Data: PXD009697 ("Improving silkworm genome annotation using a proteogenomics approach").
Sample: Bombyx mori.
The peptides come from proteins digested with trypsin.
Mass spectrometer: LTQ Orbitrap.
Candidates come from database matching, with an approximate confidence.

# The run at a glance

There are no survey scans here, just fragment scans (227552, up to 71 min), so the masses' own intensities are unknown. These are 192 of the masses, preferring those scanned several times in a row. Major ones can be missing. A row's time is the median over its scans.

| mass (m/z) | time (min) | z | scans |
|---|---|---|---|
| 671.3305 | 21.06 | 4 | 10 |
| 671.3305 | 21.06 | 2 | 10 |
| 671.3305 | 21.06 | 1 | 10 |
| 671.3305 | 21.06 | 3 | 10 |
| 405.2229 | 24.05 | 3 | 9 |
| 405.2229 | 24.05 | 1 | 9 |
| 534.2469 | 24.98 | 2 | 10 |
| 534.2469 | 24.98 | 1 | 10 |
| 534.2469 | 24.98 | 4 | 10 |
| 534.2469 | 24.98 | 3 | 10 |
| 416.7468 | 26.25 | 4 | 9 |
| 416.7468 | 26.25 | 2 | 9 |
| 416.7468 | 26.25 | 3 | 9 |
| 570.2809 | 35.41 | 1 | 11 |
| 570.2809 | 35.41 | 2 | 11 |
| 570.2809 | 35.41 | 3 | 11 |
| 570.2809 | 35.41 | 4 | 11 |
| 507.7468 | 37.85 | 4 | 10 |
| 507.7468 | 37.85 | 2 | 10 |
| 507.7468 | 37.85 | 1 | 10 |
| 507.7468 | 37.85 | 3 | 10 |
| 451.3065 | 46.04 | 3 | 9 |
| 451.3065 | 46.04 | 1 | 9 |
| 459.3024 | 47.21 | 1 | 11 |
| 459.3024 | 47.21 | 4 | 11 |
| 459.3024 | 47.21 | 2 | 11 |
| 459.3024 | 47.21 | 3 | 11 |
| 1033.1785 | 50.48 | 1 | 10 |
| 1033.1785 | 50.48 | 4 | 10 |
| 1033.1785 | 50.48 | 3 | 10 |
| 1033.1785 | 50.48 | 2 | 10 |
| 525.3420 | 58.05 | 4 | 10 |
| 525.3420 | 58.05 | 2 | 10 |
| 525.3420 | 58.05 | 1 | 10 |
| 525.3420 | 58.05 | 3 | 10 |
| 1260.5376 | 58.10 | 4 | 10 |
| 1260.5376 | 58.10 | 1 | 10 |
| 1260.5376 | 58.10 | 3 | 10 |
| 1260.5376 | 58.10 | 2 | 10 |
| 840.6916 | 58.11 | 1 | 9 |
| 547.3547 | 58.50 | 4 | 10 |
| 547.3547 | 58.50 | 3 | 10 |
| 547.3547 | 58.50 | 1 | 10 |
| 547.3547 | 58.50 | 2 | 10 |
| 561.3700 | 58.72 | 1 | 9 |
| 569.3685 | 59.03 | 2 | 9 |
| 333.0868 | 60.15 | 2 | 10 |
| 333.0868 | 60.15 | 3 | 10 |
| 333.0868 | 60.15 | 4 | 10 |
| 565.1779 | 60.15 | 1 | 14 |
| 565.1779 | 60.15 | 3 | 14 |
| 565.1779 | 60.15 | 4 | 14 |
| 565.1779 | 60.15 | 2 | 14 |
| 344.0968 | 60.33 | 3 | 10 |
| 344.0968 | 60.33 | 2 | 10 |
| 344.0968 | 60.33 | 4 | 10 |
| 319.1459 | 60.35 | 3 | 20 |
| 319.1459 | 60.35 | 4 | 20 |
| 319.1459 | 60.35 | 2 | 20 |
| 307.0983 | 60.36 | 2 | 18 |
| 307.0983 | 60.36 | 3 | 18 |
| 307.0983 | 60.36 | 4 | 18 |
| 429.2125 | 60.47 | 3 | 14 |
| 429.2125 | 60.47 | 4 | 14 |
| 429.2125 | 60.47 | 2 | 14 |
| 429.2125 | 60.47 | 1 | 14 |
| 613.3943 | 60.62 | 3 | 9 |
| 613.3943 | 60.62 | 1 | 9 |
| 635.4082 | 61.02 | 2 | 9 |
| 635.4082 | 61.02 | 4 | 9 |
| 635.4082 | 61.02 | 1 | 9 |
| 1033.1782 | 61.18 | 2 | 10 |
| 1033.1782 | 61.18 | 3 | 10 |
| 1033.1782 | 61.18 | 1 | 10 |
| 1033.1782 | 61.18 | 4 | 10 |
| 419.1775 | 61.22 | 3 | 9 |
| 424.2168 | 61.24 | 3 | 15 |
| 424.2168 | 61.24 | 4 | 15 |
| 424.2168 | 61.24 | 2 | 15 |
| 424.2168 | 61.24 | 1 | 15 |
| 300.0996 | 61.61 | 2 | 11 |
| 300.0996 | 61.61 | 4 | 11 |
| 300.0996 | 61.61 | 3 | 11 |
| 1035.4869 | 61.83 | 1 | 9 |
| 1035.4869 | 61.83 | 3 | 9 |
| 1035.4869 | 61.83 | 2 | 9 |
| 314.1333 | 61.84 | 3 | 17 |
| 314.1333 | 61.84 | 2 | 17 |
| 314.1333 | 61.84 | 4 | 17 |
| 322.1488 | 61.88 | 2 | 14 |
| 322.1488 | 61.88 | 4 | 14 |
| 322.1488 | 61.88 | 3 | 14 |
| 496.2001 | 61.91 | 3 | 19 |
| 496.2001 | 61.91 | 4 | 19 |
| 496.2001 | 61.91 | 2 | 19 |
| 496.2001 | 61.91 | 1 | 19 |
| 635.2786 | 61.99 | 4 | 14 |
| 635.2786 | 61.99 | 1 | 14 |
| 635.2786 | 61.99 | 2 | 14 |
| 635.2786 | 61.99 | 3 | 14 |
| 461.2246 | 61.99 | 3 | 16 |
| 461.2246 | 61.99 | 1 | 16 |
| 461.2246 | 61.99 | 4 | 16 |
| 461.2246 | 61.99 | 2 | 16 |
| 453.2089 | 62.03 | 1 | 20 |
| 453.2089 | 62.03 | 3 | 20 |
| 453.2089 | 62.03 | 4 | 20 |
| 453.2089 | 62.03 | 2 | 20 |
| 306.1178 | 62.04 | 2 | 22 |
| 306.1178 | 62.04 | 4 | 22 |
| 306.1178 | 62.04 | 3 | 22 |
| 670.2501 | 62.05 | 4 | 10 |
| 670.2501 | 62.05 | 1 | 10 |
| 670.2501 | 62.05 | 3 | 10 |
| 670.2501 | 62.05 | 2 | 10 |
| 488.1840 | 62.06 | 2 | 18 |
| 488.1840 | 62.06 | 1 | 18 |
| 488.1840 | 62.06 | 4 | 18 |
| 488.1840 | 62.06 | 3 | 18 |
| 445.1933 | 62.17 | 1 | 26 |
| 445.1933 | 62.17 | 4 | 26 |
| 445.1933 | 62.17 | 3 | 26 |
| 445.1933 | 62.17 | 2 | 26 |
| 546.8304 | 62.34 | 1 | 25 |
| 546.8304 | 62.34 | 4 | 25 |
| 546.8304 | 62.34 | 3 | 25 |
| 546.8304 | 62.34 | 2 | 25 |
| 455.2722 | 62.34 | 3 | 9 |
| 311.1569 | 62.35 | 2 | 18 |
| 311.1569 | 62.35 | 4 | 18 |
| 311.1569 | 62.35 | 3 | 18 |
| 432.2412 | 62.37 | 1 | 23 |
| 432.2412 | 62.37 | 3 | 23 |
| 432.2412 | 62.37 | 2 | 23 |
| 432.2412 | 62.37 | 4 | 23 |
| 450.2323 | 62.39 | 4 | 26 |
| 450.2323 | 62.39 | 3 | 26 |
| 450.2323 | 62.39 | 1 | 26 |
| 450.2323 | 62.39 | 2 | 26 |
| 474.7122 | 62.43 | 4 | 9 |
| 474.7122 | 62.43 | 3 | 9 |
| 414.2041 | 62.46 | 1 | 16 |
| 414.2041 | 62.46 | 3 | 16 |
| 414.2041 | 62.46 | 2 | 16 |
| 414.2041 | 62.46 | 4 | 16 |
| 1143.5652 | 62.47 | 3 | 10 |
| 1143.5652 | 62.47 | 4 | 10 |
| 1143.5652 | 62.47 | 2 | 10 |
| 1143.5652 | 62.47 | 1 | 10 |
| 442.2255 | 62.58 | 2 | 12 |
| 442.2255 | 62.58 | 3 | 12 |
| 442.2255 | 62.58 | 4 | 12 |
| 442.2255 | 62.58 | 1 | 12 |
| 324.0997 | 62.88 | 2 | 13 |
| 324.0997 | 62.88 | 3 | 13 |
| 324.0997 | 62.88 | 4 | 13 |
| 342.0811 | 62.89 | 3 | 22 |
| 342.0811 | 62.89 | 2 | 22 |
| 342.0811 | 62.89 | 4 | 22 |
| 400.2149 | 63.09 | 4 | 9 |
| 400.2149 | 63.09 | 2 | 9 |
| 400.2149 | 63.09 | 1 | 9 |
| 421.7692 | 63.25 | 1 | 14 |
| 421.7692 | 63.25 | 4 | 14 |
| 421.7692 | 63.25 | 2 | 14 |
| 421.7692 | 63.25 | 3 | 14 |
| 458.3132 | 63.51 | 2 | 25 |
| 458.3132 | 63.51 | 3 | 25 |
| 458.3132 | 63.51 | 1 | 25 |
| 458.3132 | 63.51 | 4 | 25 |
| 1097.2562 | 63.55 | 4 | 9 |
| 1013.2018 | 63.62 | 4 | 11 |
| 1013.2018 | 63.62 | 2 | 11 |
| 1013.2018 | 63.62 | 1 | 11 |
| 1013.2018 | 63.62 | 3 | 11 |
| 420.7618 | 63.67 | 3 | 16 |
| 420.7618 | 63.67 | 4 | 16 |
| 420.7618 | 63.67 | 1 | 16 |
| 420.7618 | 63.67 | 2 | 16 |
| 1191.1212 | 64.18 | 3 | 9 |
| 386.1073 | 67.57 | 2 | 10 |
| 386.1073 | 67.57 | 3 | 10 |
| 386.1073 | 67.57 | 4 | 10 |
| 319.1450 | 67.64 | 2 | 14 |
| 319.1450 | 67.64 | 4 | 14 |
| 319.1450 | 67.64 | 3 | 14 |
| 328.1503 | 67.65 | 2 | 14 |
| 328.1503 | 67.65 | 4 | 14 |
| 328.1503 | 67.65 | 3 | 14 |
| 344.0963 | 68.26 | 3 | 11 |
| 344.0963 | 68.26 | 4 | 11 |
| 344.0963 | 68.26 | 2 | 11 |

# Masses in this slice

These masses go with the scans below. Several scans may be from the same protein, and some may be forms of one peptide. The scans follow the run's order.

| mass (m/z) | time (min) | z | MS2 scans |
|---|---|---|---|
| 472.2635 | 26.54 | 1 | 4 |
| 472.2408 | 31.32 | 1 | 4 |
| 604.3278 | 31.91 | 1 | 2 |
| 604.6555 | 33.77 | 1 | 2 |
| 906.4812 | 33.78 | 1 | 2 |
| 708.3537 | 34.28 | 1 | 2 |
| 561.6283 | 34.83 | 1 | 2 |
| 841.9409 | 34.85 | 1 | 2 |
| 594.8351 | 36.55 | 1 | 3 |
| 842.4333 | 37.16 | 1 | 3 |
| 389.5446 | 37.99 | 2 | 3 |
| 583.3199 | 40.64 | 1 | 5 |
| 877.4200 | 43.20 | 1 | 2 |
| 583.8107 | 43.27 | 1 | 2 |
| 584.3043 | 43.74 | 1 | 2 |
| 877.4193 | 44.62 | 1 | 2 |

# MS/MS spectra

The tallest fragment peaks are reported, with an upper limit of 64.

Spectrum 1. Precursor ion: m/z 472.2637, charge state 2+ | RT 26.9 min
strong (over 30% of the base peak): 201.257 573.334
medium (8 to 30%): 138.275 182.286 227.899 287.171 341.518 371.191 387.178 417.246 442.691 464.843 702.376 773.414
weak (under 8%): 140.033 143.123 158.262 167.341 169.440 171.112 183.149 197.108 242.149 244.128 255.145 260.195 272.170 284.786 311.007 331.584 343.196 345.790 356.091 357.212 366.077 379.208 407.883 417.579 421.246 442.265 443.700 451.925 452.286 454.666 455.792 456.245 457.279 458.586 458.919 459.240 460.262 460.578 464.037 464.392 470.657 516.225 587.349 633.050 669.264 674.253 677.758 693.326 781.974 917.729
Ranked matches:
- GLAEPSITR: 25%
Fragment annotation: 171.112 [b2], 242.149 [b3], 287.171 [y5++], 343.196 [a4], 371.191 [b4], 573.334 [y5], 702.376 [y6], 773.414 [y7]

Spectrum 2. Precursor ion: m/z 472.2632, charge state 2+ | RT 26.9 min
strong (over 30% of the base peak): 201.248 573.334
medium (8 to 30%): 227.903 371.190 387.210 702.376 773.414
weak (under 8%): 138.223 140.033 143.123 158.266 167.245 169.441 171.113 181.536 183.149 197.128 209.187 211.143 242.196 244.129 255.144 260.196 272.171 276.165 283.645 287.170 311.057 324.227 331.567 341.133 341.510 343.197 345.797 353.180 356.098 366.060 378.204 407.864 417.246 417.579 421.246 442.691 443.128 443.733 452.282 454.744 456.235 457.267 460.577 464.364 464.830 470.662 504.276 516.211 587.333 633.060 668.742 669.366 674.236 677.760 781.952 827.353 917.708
Ranked matches:
- GLAEPSITR: 95%
Fragment annotation: 171.113 [b2], 276.165 [y2], 287.170 [y5++], 343.197 [a4], 353.180 [b4-H2O], 371.190 [b4], 378.204 [y7-H2O++], 387.210 [y7++], 573.334 [y5], 702.376 [y6], 773.414 [y7]

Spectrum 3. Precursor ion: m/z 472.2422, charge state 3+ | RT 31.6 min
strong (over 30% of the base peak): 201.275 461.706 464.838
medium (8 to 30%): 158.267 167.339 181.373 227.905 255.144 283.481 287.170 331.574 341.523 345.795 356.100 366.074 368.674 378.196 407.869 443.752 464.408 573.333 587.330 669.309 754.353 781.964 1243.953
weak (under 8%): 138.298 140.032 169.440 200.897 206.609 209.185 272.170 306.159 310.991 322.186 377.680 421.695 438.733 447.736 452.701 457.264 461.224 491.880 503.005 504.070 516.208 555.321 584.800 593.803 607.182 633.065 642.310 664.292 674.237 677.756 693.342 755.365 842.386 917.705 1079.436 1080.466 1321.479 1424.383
Against scan 2, the neutral mass is about 471.19 Da heavier. Recurring here: that scan's y5 and y5++. Moved by the same mass: scan 2's b2 to 642.310 (b6 here), b4 to 842.386 (b8 here).
Ranked matches:
- DLENGLAEPSITR: 90%
Fragment annotation: 287.170 [y5++], 443.752 [y8++], 555.321 [y5-H2O], 573.333 [y5], 584.800 [y11-H2O++], 593.803 [y11++], 642.310 [b6], 842.386 [b8]

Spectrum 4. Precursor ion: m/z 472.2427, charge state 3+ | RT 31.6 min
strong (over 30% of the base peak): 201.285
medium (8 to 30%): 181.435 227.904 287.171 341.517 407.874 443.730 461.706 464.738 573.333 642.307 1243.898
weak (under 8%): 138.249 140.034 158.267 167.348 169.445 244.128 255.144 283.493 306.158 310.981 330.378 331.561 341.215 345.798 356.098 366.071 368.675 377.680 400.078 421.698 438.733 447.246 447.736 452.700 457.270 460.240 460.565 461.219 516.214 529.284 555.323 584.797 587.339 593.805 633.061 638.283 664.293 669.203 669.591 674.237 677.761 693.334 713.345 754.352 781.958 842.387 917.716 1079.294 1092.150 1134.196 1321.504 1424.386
The same precursor as scan 3 and at about the same time. Recurring here: that scan's b6, b8, y5, y5++ and y11++.
Ranked matches:
- DLENGLAEPSITR: 90%
Fragment annotation: 287.171 [y5++], 529.284 [y10++], 555.323 [y5-H2O], 573.333 [y5], 584.797 [y11-H2O++], 593.805 [y11++], 642.307 [b6], 713.345 [b7], 842.387 [b8]

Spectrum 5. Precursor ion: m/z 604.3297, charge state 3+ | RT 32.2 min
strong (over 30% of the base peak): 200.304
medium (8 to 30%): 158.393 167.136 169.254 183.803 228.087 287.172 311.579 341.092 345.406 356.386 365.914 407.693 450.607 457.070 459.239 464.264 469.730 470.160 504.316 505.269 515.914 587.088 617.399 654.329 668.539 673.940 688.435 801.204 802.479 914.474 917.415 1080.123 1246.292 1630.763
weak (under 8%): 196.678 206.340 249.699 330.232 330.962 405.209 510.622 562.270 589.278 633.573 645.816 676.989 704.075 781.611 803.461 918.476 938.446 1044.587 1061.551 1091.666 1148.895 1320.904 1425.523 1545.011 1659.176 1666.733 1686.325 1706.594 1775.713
Ranked matches:
- KVHEQ[Deamidated]SVEANAIPLFK: 75%
Fragment annotation: 405.209 [b7++], 469.730 [b8++], 504.316 [y4], 562.270 [b10++], 589.278 [b11-NH3++], 617.399 [y5], 645.816 [b12-NH3++], 654.329 [b12++], 688.435 [y6], 802.479 [y7], 938.446 [b8]

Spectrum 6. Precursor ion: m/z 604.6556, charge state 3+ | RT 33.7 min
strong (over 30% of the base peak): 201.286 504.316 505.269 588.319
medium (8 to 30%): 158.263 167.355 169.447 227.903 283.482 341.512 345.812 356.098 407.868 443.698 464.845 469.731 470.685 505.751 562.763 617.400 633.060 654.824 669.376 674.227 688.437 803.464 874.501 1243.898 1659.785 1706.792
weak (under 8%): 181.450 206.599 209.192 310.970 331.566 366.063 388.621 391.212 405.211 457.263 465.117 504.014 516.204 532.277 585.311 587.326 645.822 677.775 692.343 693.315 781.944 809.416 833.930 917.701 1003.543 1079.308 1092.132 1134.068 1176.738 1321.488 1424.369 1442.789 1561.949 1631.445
Ranked matches:
- KVHEQ[Deamidated]SVEAN[Deamidated]AIPLFK: 80%
Fragment annotation: 405.211 [b7++], 469.731 [b8++], 504.316 [y4], 562.763 [b10++], 617.400 [y5], 645.822 [b12-H2O++], 654.824 [b12++], 688.437 [y6], 693.315 [b6-NH3], 803.464 [y7], 809.416 [b7], 874.501 [y8], 1003.543 [y9]

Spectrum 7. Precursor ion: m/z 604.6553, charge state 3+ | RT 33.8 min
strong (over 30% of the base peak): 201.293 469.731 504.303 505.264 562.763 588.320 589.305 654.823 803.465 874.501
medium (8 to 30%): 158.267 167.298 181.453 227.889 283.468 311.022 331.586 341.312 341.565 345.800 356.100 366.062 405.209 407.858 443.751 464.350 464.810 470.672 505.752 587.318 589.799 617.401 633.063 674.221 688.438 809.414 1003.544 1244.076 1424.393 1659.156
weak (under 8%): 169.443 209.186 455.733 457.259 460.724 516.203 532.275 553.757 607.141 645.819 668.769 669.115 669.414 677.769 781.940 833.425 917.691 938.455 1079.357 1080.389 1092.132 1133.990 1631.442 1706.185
Ranked matches:
- KVHEQ[Deamidated]SVEAN[Deamidated]AIPLFK: 85%
Fragment annotation: 405.209 [b7++], 460.724 [b8-H2O++], 469.731 [b8++], 553.757 [b10-H2O++], 562.763 [b10++], 617.401 [y5], 645.819 [b12-H2O++], 654.823 [b12++], 688.438 [y6], 803.465 [y7], 809.414 [b7], 833.425 [b15++], 874.501 [y8], 938.455 [b8], 1003.544 [y9]

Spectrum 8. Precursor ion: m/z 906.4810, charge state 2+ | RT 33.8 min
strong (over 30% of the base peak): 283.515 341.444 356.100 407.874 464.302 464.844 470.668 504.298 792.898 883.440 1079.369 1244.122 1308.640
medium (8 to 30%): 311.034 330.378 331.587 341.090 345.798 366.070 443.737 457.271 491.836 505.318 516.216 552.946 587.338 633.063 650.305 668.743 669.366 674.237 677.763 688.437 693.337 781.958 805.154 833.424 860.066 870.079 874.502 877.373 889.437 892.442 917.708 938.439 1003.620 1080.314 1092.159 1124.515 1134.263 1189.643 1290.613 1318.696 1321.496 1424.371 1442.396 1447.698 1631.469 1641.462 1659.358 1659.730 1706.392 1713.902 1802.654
The same neutral mass as scan 7, in a different charge state and at about the same time. The peaks in common include that scan's b15++, y6 and y8.
Ranked matches:
- KVHEQ[Deamidated]SVEAN[Deamidated]AIPLFK: 60%
Fragment annotation: 688.437 [y6], 792.898 [y14++], 833.424 [b15++], 874.502 [y8], 1124.515 [b10], 1189.643 [y11], 1308.640 [b12], 1318.696 [y12]

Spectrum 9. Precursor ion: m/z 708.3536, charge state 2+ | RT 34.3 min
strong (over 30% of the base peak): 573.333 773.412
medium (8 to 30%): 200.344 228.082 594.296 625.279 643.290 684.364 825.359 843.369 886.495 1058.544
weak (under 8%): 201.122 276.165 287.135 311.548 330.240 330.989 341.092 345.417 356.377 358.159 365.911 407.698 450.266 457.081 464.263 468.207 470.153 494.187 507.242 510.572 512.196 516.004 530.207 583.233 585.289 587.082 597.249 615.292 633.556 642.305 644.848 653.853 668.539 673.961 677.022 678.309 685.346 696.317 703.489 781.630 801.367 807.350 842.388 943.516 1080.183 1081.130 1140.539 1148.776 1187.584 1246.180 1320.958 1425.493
Relative to scan 4, this peptide measures about 0.99 Da heavier. Recurring here: that scan's y5. Moved by the same mass, divided by the ion's charge: that scan's b6 to 643.290, b8 to 843.369, y11++ to 594.296.
Ranked matches:
- DLEN[Deamidated]GLAEPSITR: 99%
Fragment annotation: 201.122 [a2], 276.165 [y2], 358.159 [b3], 512.196 [b5-H2O], 530.207 [b5], 573.333 [y5], 585.289 [y11-H2O++], 594.296 [y11++], 615.292 [a6], 625.279 [b6-H2O], 643.290 [b6], 684.364 [y6-H2O], 685.346 [y6-NH3], 696.317 [b7-H2O], 773.412 [y7], 825.359 [b8-H2O], 843.369 [b8], 886.495 [y8], 943.516 [y9], 1058.544 [y10], 1140.539 [b11], 1187.584 [y11]

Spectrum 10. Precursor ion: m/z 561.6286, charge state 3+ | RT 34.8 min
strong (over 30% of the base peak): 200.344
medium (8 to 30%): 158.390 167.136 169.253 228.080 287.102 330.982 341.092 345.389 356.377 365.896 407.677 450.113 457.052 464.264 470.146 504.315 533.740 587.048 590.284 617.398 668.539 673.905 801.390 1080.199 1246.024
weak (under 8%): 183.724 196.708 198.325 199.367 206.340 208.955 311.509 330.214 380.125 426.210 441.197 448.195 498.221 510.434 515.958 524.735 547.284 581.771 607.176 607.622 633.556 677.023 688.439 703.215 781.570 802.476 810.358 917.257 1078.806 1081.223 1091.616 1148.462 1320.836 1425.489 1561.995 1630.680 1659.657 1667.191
Against scan 7, this peptide measures about 129.08 Da lighter. Recurring here: scan 7's y5 and y6. Moved by the same mass, divided by the ion's charge: scan 7's b10++ to 498.221 (b9++ here), b12++ to 590.284 (b11++ here).
Ranked matches:
- VHEQ[Deamidated]SVEANAIPLFK: 75%
Fragment annotation: 441.197 [b8++], 498.221 [b9++], 504.315 [y4], 524.735 [b10-H2O++], 533.740 [b10++], 581.771 [b11-NH3++], 590.284 [b11++], 617.398 [y5], 688.439 [y6], 802.476 [y7], 810.358 [b7]

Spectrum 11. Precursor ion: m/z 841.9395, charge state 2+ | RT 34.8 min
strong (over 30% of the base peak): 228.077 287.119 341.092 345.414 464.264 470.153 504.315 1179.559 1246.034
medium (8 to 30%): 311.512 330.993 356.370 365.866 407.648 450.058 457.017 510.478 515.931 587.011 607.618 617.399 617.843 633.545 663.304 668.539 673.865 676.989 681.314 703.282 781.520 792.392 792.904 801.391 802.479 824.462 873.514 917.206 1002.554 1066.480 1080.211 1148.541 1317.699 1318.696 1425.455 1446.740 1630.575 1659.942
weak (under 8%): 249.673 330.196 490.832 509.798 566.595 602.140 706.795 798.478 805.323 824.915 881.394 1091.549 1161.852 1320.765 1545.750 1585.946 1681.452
Ranked matches:
- VHEQ[Deamidated]SVEANAIPLFK: 95%
Fragment annotation: 504.315 [y4], 617.399 [y5], 663.304 [b6-H2O], 681.314 [b6], 802.479 [y7], 873.514 [y8], 881.394 [b8], 1002.554 [y9], 1066.480 [b10], 1179.559 [b11], 1317.699 [y12], 1318.696 [y12 iso1], 1446.740 [y13]

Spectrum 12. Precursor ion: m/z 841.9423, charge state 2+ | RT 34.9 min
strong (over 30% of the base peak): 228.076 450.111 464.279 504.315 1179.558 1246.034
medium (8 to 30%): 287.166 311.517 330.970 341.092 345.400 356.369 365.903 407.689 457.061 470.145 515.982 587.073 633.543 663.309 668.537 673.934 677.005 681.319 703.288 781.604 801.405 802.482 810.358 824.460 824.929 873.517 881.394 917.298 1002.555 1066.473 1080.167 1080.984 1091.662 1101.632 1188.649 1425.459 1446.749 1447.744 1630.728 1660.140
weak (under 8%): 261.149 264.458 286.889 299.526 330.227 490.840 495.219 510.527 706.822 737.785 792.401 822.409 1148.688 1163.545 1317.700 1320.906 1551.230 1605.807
The same precursor as scan 11 and at about the same time. Shared peaks include that scan's b10, b11, y4, y7, y8, y9, y12 and y13.
Ranked matches:
- VHEQ[Deamidated]SVEANAIPLFK: 99%
Fragment annotation: 495.219 [b4], 504.315 [y4], 663.309 [b6-H2O], 681.319 [b6], 792.401 [y14++], 802.482 [y7], 810.358 [b7], 873.517 [y8], 881.394 [b8], 1002.555 [y9], 1066.473 [b10], 1101.632 [y10], 1179.558 [b11], 1188.649 [y11], 1317.700 [y12], 1446.749 [y13], 1447.744 [y13 iso1]

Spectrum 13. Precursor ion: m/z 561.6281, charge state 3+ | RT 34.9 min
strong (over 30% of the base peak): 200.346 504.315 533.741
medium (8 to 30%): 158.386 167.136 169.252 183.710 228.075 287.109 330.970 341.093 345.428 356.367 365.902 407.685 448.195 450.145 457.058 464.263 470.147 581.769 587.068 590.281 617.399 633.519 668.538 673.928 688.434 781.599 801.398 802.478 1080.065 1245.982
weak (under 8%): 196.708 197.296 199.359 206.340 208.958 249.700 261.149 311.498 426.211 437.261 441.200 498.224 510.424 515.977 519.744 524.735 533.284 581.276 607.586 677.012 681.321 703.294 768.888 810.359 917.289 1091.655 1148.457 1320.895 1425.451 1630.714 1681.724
The same neutral mass as scan 11, at another charge and at about the same time. Recurring here: scan 11's b6, y4, y5 and y7.
Ranked matches:
- VHEQ[Deamidated]SVEANAIPLFK: 90%
Fragment annotation: 437.261 [y8++], 441.200 [b8++], 498.224 [b9++], 504.315 [y4], 524.735 [b10-H2O++], 533.741 [b10++], 581.276 [b11-H2O++], 581.769 [b11-NH3++], 590.281 [b11++], 617.399 [y5], 681.321 [b6], 688.434 [y6], 768.888 [b14++], 802.478 [y7], 810.359 [b7]

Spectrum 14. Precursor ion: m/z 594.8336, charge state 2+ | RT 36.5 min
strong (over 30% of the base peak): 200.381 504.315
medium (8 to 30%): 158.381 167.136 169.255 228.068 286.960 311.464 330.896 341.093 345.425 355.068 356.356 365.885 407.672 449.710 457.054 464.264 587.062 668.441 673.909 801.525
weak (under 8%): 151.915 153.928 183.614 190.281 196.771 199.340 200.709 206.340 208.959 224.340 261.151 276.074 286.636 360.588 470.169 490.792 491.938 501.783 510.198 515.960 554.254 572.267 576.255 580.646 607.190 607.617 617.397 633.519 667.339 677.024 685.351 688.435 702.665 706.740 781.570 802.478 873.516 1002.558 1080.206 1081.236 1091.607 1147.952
Relative to scan 13, this peptide measures about 494.21 Da lighter. The peaks in common include scan 13's y4, y5, y6 and y7.
Ranked matches:
- SVEANAIPLFK: 90%
Fragment annotation: 501.783 [y9++], 504.315 [y4], 554.254 [b6-H2O], 572.267 [b6], 617.397 [y5], 667.339 [b7-H2O], 685.351 [b7], 688.435 [y6], 802.478 [y7], 873.516 [y8], 1002.558 [y9]

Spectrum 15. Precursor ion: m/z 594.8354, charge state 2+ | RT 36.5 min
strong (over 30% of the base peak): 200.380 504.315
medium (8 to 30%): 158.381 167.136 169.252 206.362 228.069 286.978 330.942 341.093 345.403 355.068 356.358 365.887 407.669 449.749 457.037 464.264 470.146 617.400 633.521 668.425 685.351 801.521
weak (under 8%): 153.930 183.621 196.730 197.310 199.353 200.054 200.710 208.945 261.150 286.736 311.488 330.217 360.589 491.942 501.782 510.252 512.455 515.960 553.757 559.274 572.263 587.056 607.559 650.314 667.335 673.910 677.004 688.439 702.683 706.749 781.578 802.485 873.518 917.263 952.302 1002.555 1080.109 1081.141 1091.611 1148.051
The same precursor as scan 14 and at about the same time. Shared peaks include that scan's b7, y4, y5, y6, y7, y8, y9 and y9++.
Ranked matches:
- SVEANAIPLFK: 99%
Fragment annotation: 501.782 [y9++], 504.315 [y4], 572.263 [b6], 617.400 [y5], 667.335 [b7-H2O], 685.351 [b7], 688.439 [y6], 802.485 [y7], 873.518 [y8], 1002.555 [y9]

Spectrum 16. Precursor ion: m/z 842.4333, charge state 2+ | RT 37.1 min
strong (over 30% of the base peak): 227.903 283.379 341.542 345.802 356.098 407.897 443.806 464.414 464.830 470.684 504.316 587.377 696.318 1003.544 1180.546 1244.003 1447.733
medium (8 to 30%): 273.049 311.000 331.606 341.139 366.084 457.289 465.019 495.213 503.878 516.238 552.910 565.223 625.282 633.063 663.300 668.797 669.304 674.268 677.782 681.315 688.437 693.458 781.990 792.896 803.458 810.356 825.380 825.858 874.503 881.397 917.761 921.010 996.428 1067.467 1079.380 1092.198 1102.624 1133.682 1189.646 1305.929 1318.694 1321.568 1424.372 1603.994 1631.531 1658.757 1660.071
Compared with scan 12, the neutral mass is about 0.98 Da heavier. Recurring here: scan 12's b4, b6, b7, b8 and y4. Moved by the same mass: that scan's b10 to 1067.467, b11 to 1180.546, y7 to 803.458, y8 to 874.503, y9 to 1003.544.
Ranked matches:
- VHEQ[Deamidated]SVEAN[Deamidated]AIPLFK: 99%
Fragment annotation: 495.213 [b4], 504.316 [y4], 565.223 [b5-NH3], 663.300 [b6-H2O], 681.315 [b6], 688.437 [y6], 792.896 [y14++], 803.458 [y7], 810.356 [b7], 874.503 [y8], 881.397 [b8], 996.428 [b9], 1003.544 [y9], 1067.467 [b10], 1102.624 [y10], 1180.546 [b11], 1189.646 [y11], 1318.694 [y12], 1447.733 [y13]

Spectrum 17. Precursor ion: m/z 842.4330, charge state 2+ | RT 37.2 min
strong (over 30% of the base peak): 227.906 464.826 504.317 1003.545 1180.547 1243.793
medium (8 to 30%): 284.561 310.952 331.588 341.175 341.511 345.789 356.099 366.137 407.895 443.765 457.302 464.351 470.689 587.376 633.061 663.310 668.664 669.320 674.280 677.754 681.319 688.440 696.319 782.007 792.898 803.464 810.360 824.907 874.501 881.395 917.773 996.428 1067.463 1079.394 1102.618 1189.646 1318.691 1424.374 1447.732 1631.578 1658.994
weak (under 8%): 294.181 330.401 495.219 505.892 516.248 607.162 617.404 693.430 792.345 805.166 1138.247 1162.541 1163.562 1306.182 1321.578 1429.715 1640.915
Same precursor as scan 16 and at about the same time. Shared peaks include that scan's y7, y8, y9, y10, y11, y12, y13 and y14++.
Ranked matches:
- VHEQ[Deamidated]SVEAN[Deamidated]AIPLFK: 99%
Fragment annotation: 294.181 [y2], 495.219 [b4], 504.317 [y4], 617.404 [y5], 663.310 [b6-H2O], 681.319 [b6], 688.440 [y6], 792.345 [b7-H2O], 792.898 [y14++], 803.464 [y7], 810.360 [b7], 874.501 [y8], 881.395 [b8], 996.428 [b9], 1003.545 [y9], 1067.463 [b10], 1102.618 [y10], 1162.541 [b11-H2O], 1180.547 [b11], 1189.646 [y11], 1318.691 [y12], 1429.715 [y13-H2O], 1447.732 [y13]

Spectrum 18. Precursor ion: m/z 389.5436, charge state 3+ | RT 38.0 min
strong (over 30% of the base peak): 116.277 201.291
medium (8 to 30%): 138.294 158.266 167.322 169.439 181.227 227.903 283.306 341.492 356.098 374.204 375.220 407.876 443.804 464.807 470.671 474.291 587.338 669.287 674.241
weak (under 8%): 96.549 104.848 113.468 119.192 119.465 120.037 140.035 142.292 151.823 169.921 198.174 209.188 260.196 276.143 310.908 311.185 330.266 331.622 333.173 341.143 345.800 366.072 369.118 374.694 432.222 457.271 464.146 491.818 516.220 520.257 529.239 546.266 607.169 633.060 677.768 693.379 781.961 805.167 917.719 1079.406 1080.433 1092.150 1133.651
Ranked matches:
- GGLGFNFVN[Deamidated]IK: 55%
Fragment annotation: 260.196 [y2], 311.185 [y5++], 375.220 [y3], 432.222 [b5], 474.291 [y4], 529.239 [b6-NH3], 546.266 [b6]

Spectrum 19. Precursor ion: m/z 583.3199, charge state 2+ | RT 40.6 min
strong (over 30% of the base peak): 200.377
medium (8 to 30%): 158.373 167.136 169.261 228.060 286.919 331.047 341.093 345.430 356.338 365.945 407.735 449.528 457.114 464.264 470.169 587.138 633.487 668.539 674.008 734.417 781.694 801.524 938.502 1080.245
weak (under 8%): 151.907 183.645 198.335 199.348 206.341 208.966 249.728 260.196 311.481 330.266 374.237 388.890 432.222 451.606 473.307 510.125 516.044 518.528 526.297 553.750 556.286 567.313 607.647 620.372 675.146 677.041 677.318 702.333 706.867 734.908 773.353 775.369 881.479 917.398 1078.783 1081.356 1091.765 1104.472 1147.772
Ranked matches:
- GGLGFNFVNIK: 90%
Fragment annotation: 260.196 [y2], 374.237 [y3], 432.222 [b5], 473.307 [y4], 526.297 [y9++], 620.372 [y5], 734.417 [y6], 775.369 [b8-NH3], 881.479 [y7], 938.502 [y8]

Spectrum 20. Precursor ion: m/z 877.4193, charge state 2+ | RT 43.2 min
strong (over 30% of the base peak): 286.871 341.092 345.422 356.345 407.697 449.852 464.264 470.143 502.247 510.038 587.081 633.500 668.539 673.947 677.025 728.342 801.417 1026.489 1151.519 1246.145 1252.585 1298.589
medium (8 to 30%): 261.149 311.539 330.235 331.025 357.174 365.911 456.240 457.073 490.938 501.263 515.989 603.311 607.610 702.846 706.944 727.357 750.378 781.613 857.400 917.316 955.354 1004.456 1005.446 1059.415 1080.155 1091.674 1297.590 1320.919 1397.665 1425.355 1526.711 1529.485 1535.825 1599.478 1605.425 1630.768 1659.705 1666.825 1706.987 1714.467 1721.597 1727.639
Ranked matches:
- VQEVFFEFPQ[Deamidated]PEQ[Deamidated]K: 98%
Fragment annotation: 357.174 [b3], 456.240 [b4], 502.247 [y4], 603.311 [b5], 728.342 [y6], 750.378 [b6], 857.400 [y7-H2O], 1004.456 [y8], 1026.489 [b8], 1151.519 [y9], 1252.585 [b10], 1298.589 [y10], 1397.665 [y11], 1526.711 [y12]

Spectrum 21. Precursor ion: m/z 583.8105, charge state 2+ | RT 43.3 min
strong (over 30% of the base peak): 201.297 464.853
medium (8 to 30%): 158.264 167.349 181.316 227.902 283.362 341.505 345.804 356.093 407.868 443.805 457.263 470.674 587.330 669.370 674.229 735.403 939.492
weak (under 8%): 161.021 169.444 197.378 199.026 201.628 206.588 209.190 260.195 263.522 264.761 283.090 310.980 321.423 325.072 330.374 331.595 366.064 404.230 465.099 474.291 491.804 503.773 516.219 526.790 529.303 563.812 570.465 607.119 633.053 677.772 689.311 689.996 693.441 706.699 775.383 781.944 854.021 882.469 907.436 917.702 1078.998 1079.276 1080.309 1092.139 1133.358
Relative to scan 19, the neutral mass is about 0.98 Da heavier. Shared peaks include scan 19's y2. Moved by the same mass, divided by the ion's charge: that scan's y4 to 474.291, y6 to 735.403, y7 to 882.469, y8 to 939.492, y9++ to 526.790.
Ranked matches:
- GGLGFNFVN[Deamidated]IK: 75%
Fragment annotation: 260.195 [y2], 457.263 [y4-NH3], 474.291 [y4], 526.790 [y9++], 735.403 [y6], 775.383 [b8-NH3], 882.469 [y7], 907.436 [b9], 939.492 [y8]

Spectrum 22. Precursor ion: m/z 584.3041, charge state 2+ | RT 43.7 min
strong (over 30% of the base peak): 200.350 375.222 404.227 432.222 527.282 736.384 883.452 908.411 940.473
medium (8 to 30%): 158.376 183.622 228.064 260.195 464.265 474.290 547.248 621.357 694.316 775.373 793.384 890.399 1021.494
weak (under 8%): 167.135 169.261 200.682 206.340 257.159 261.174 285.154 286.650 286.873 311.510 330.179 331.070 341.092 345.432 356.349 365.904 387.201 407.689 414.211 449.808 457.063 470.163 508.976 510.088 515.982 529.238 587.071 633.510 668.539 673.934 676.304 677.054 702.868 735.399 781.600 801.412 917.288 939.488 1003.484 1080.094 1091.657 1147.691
Compared with scan 19, the neutral mass is about 1.97 Da heavier. The peaks in common include scan 19's b5 and y2. Shifted by that mass, divided by the ion's charge: that scan's y6 to 736.384, y7 to 883.452, y8 to 940.473, y9++ to 527.282.
Ranked matches:
- GGLGFN[Deamidated]FVN[Deamidated]IK: 99%
Fragment annotation: 257.159 [a4], 260.195 [y2], 285.154 [b4], 375.222 [y3], 404.227 [a5], 414.211 [b5-H2O], 432.222 [b5], 474.290 [y4], 527.282 [y9++], 529.238 [b6-H2O], 547.248 [b6], 621.357 [y5], 676.304 [b7-H2O], 694.316 [b7], 736.384 [y6], 775.373 [b8-H2O], 793.384 [b8], 883.452 [y7], 890.399 [b9-H2O], 908.411 [b9], 940.473 [y8], 1003.484 [b10-H2O], 1021.494 [b10]

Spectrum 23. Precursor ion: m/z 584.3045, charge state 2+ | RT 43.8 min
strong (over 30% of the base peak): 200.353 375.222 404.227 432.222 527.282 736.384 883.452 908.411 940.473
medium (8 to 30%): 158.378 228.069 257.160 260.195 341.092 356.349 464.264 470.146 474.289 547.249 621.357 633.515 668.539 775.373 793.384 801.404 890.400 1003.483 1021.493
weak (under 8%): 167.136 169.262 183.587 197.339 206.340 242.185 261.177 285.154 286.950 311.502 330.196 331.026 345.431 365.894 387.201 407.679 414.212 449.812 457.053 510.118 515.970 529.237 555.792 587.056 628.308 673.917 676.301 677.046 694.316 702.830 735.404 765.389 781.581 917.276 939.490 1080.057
The same precursor as scan 22 and at about the same time. Recurring here: scan 22's y2, y3, y4, y5, y6, y7, y8 and y9++.
Ranked matches:
- GGLGFN[Deamidated]FVN[Deamidated]IK: 99%
Fragment annotation: 242.185 [y2-H2O], 257.160 [a4], 260.195 [y2], 285.154 [b4], 375.222 [y3], 404.227 [a5], 414.212 [b5-H2O], 432.222 [b5], 474.289 [y4], 527.282 [y9++], 529.237 [b6-H2O], 547.249 [b6], 555.792 [y10++], 621.357 [y5], 676.301 [b7-H2O], 694.316 [b7], 736.384 [y6], 765.389 [a8], 775.373 [b8-H2O], 793.384 [b8], 883.452 [y7], 890.400 [b9-H2O], 908.411 [b9], 940.473 [y8], 1003.483 [b10-H2O], 1021.493 [b10]

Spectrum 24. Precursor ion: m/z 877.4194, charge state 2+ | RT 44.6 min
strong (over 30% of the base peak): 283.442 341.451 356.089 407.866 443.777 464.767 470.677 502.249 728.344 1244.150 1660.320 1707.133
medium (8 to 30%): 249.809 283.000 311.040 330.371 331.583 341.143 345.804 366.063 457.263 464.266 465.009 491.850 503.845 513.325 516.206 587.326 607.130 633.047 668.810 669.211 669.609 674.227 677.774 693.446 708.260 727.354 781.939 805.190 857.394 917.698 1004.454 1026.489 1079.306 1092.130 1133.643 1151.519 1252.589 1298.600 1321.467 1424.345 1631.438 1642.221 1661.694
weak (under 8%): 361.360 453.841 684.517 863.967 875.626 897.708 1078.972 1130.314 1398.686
Same precursor as scan 20. Recurring here: scan 20's b8, b10, y4, y6, y8, y9 and y10.
Ranked matches:
- VQEVFFEFPQ[Deamidated]PEQ[Deamidated]K: 65%
Fragment annotation: 502.249 [y4], 728.344 [y6], 857.394 [y7-H2O], 1004.454 [y8], 1026.489 [b8], 1151.519 [y9], 1252.589 [b10], 1298.600 [y10]

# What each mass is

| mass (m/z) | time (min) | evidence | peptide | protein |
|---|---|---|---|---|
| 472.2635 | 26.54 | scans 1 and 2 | GLAEPSITR | Uncharacterized protein (A0A8R1WF36) |
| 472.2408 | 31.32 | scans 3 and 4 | DLENGLAEPSITR | Uncharacterized protein (A0A8R1WF36) |
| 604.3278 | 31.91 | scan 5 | KVHEQ[Deamidated]SVEANAIPLFK (uncertain) | Uncharacterized protein (A0A8R1WF36), if the peptide is right |
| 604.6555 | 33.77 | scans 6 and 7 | KVHEQ[Deamidated]SVEAN[Deamidated]AIPLFK | Uncharacterized protein (A0A8R1WF36) |
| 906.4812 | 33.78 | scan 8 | KVHEQ[Deamidated]SVEAN[Deamidated]AIPLFK (uncertain) | Uncharacterized protein (A0A8R1WF36), if the peptide is right |
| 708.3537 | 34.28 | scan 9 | DLEN[Deamidated]GLAEPSITR | Uncharacterized protein (A0A8R1WF36) |
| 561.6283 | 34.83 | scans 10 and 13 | VHEQ[Deamidated]SVEANAIPLFK | Uncharacterized protein (A0A8R1WF36) |
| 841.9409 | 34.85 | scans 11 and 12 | VHEQ[Deamidated]SVEANAIPLFK | Uncharacterized protein (A0A8R1WF36) |
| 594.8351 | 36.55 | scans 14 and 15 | SVEANAIPLFK | Uncharacterized protein (A0A8R1WF36) |
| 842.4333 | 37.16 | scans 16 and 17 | VHEQ[Deamidated]SVEAN[Deamidated]AIPLFK | Uncharacterized protein (A0A8R1WF36) |
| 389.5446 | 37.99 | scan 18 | GGLGFNFVN[Deamidated]IK (uncertain) | Uncharacterized protein (A0A8R1WF36), if the peptide is right |
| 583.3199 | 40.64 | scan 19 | GGLGFNFVNIK | Uncharacterized protein (A0A8R1WF36) |
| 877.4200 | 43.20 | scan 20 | VQEVFFEFPQ[Deamidated]PEQ[Deamidated]K | Uncharacterized protein (A0A8R1WF36) |
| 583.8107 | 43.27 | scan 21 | GGLGFNFVN[Deamidated]IK (uncertain) | Uncharacterized protein (A0A8R1WF36), if the peptide is right |
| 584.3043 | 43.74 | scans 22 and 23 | GGLGFN[Deamidated]FVN[Deamidated]IK | Uncharacterized protein (A0A8R1WF36) |
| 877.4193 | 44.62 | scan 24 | VQEVFFEFPQ[Deamidated]PEQ[Deamidated]K (uncertain) | Uncharacterized protein (A0A8R1WF36), if the peptide is right |

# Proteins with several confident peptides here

- Scans 2, 3, 4, 7, 9, 11, 12, 13, 14, 15, 16, 17, 19, 20, 22 and 23: 7 peptides of Uncharacterized protein (A0A8R1WF36). These scans cover residues 36-51, 53-66 and 74-97 of its 114 residues. Scans 1, 5, 6, 8, 10, 18, 21 and 24 may belong here too.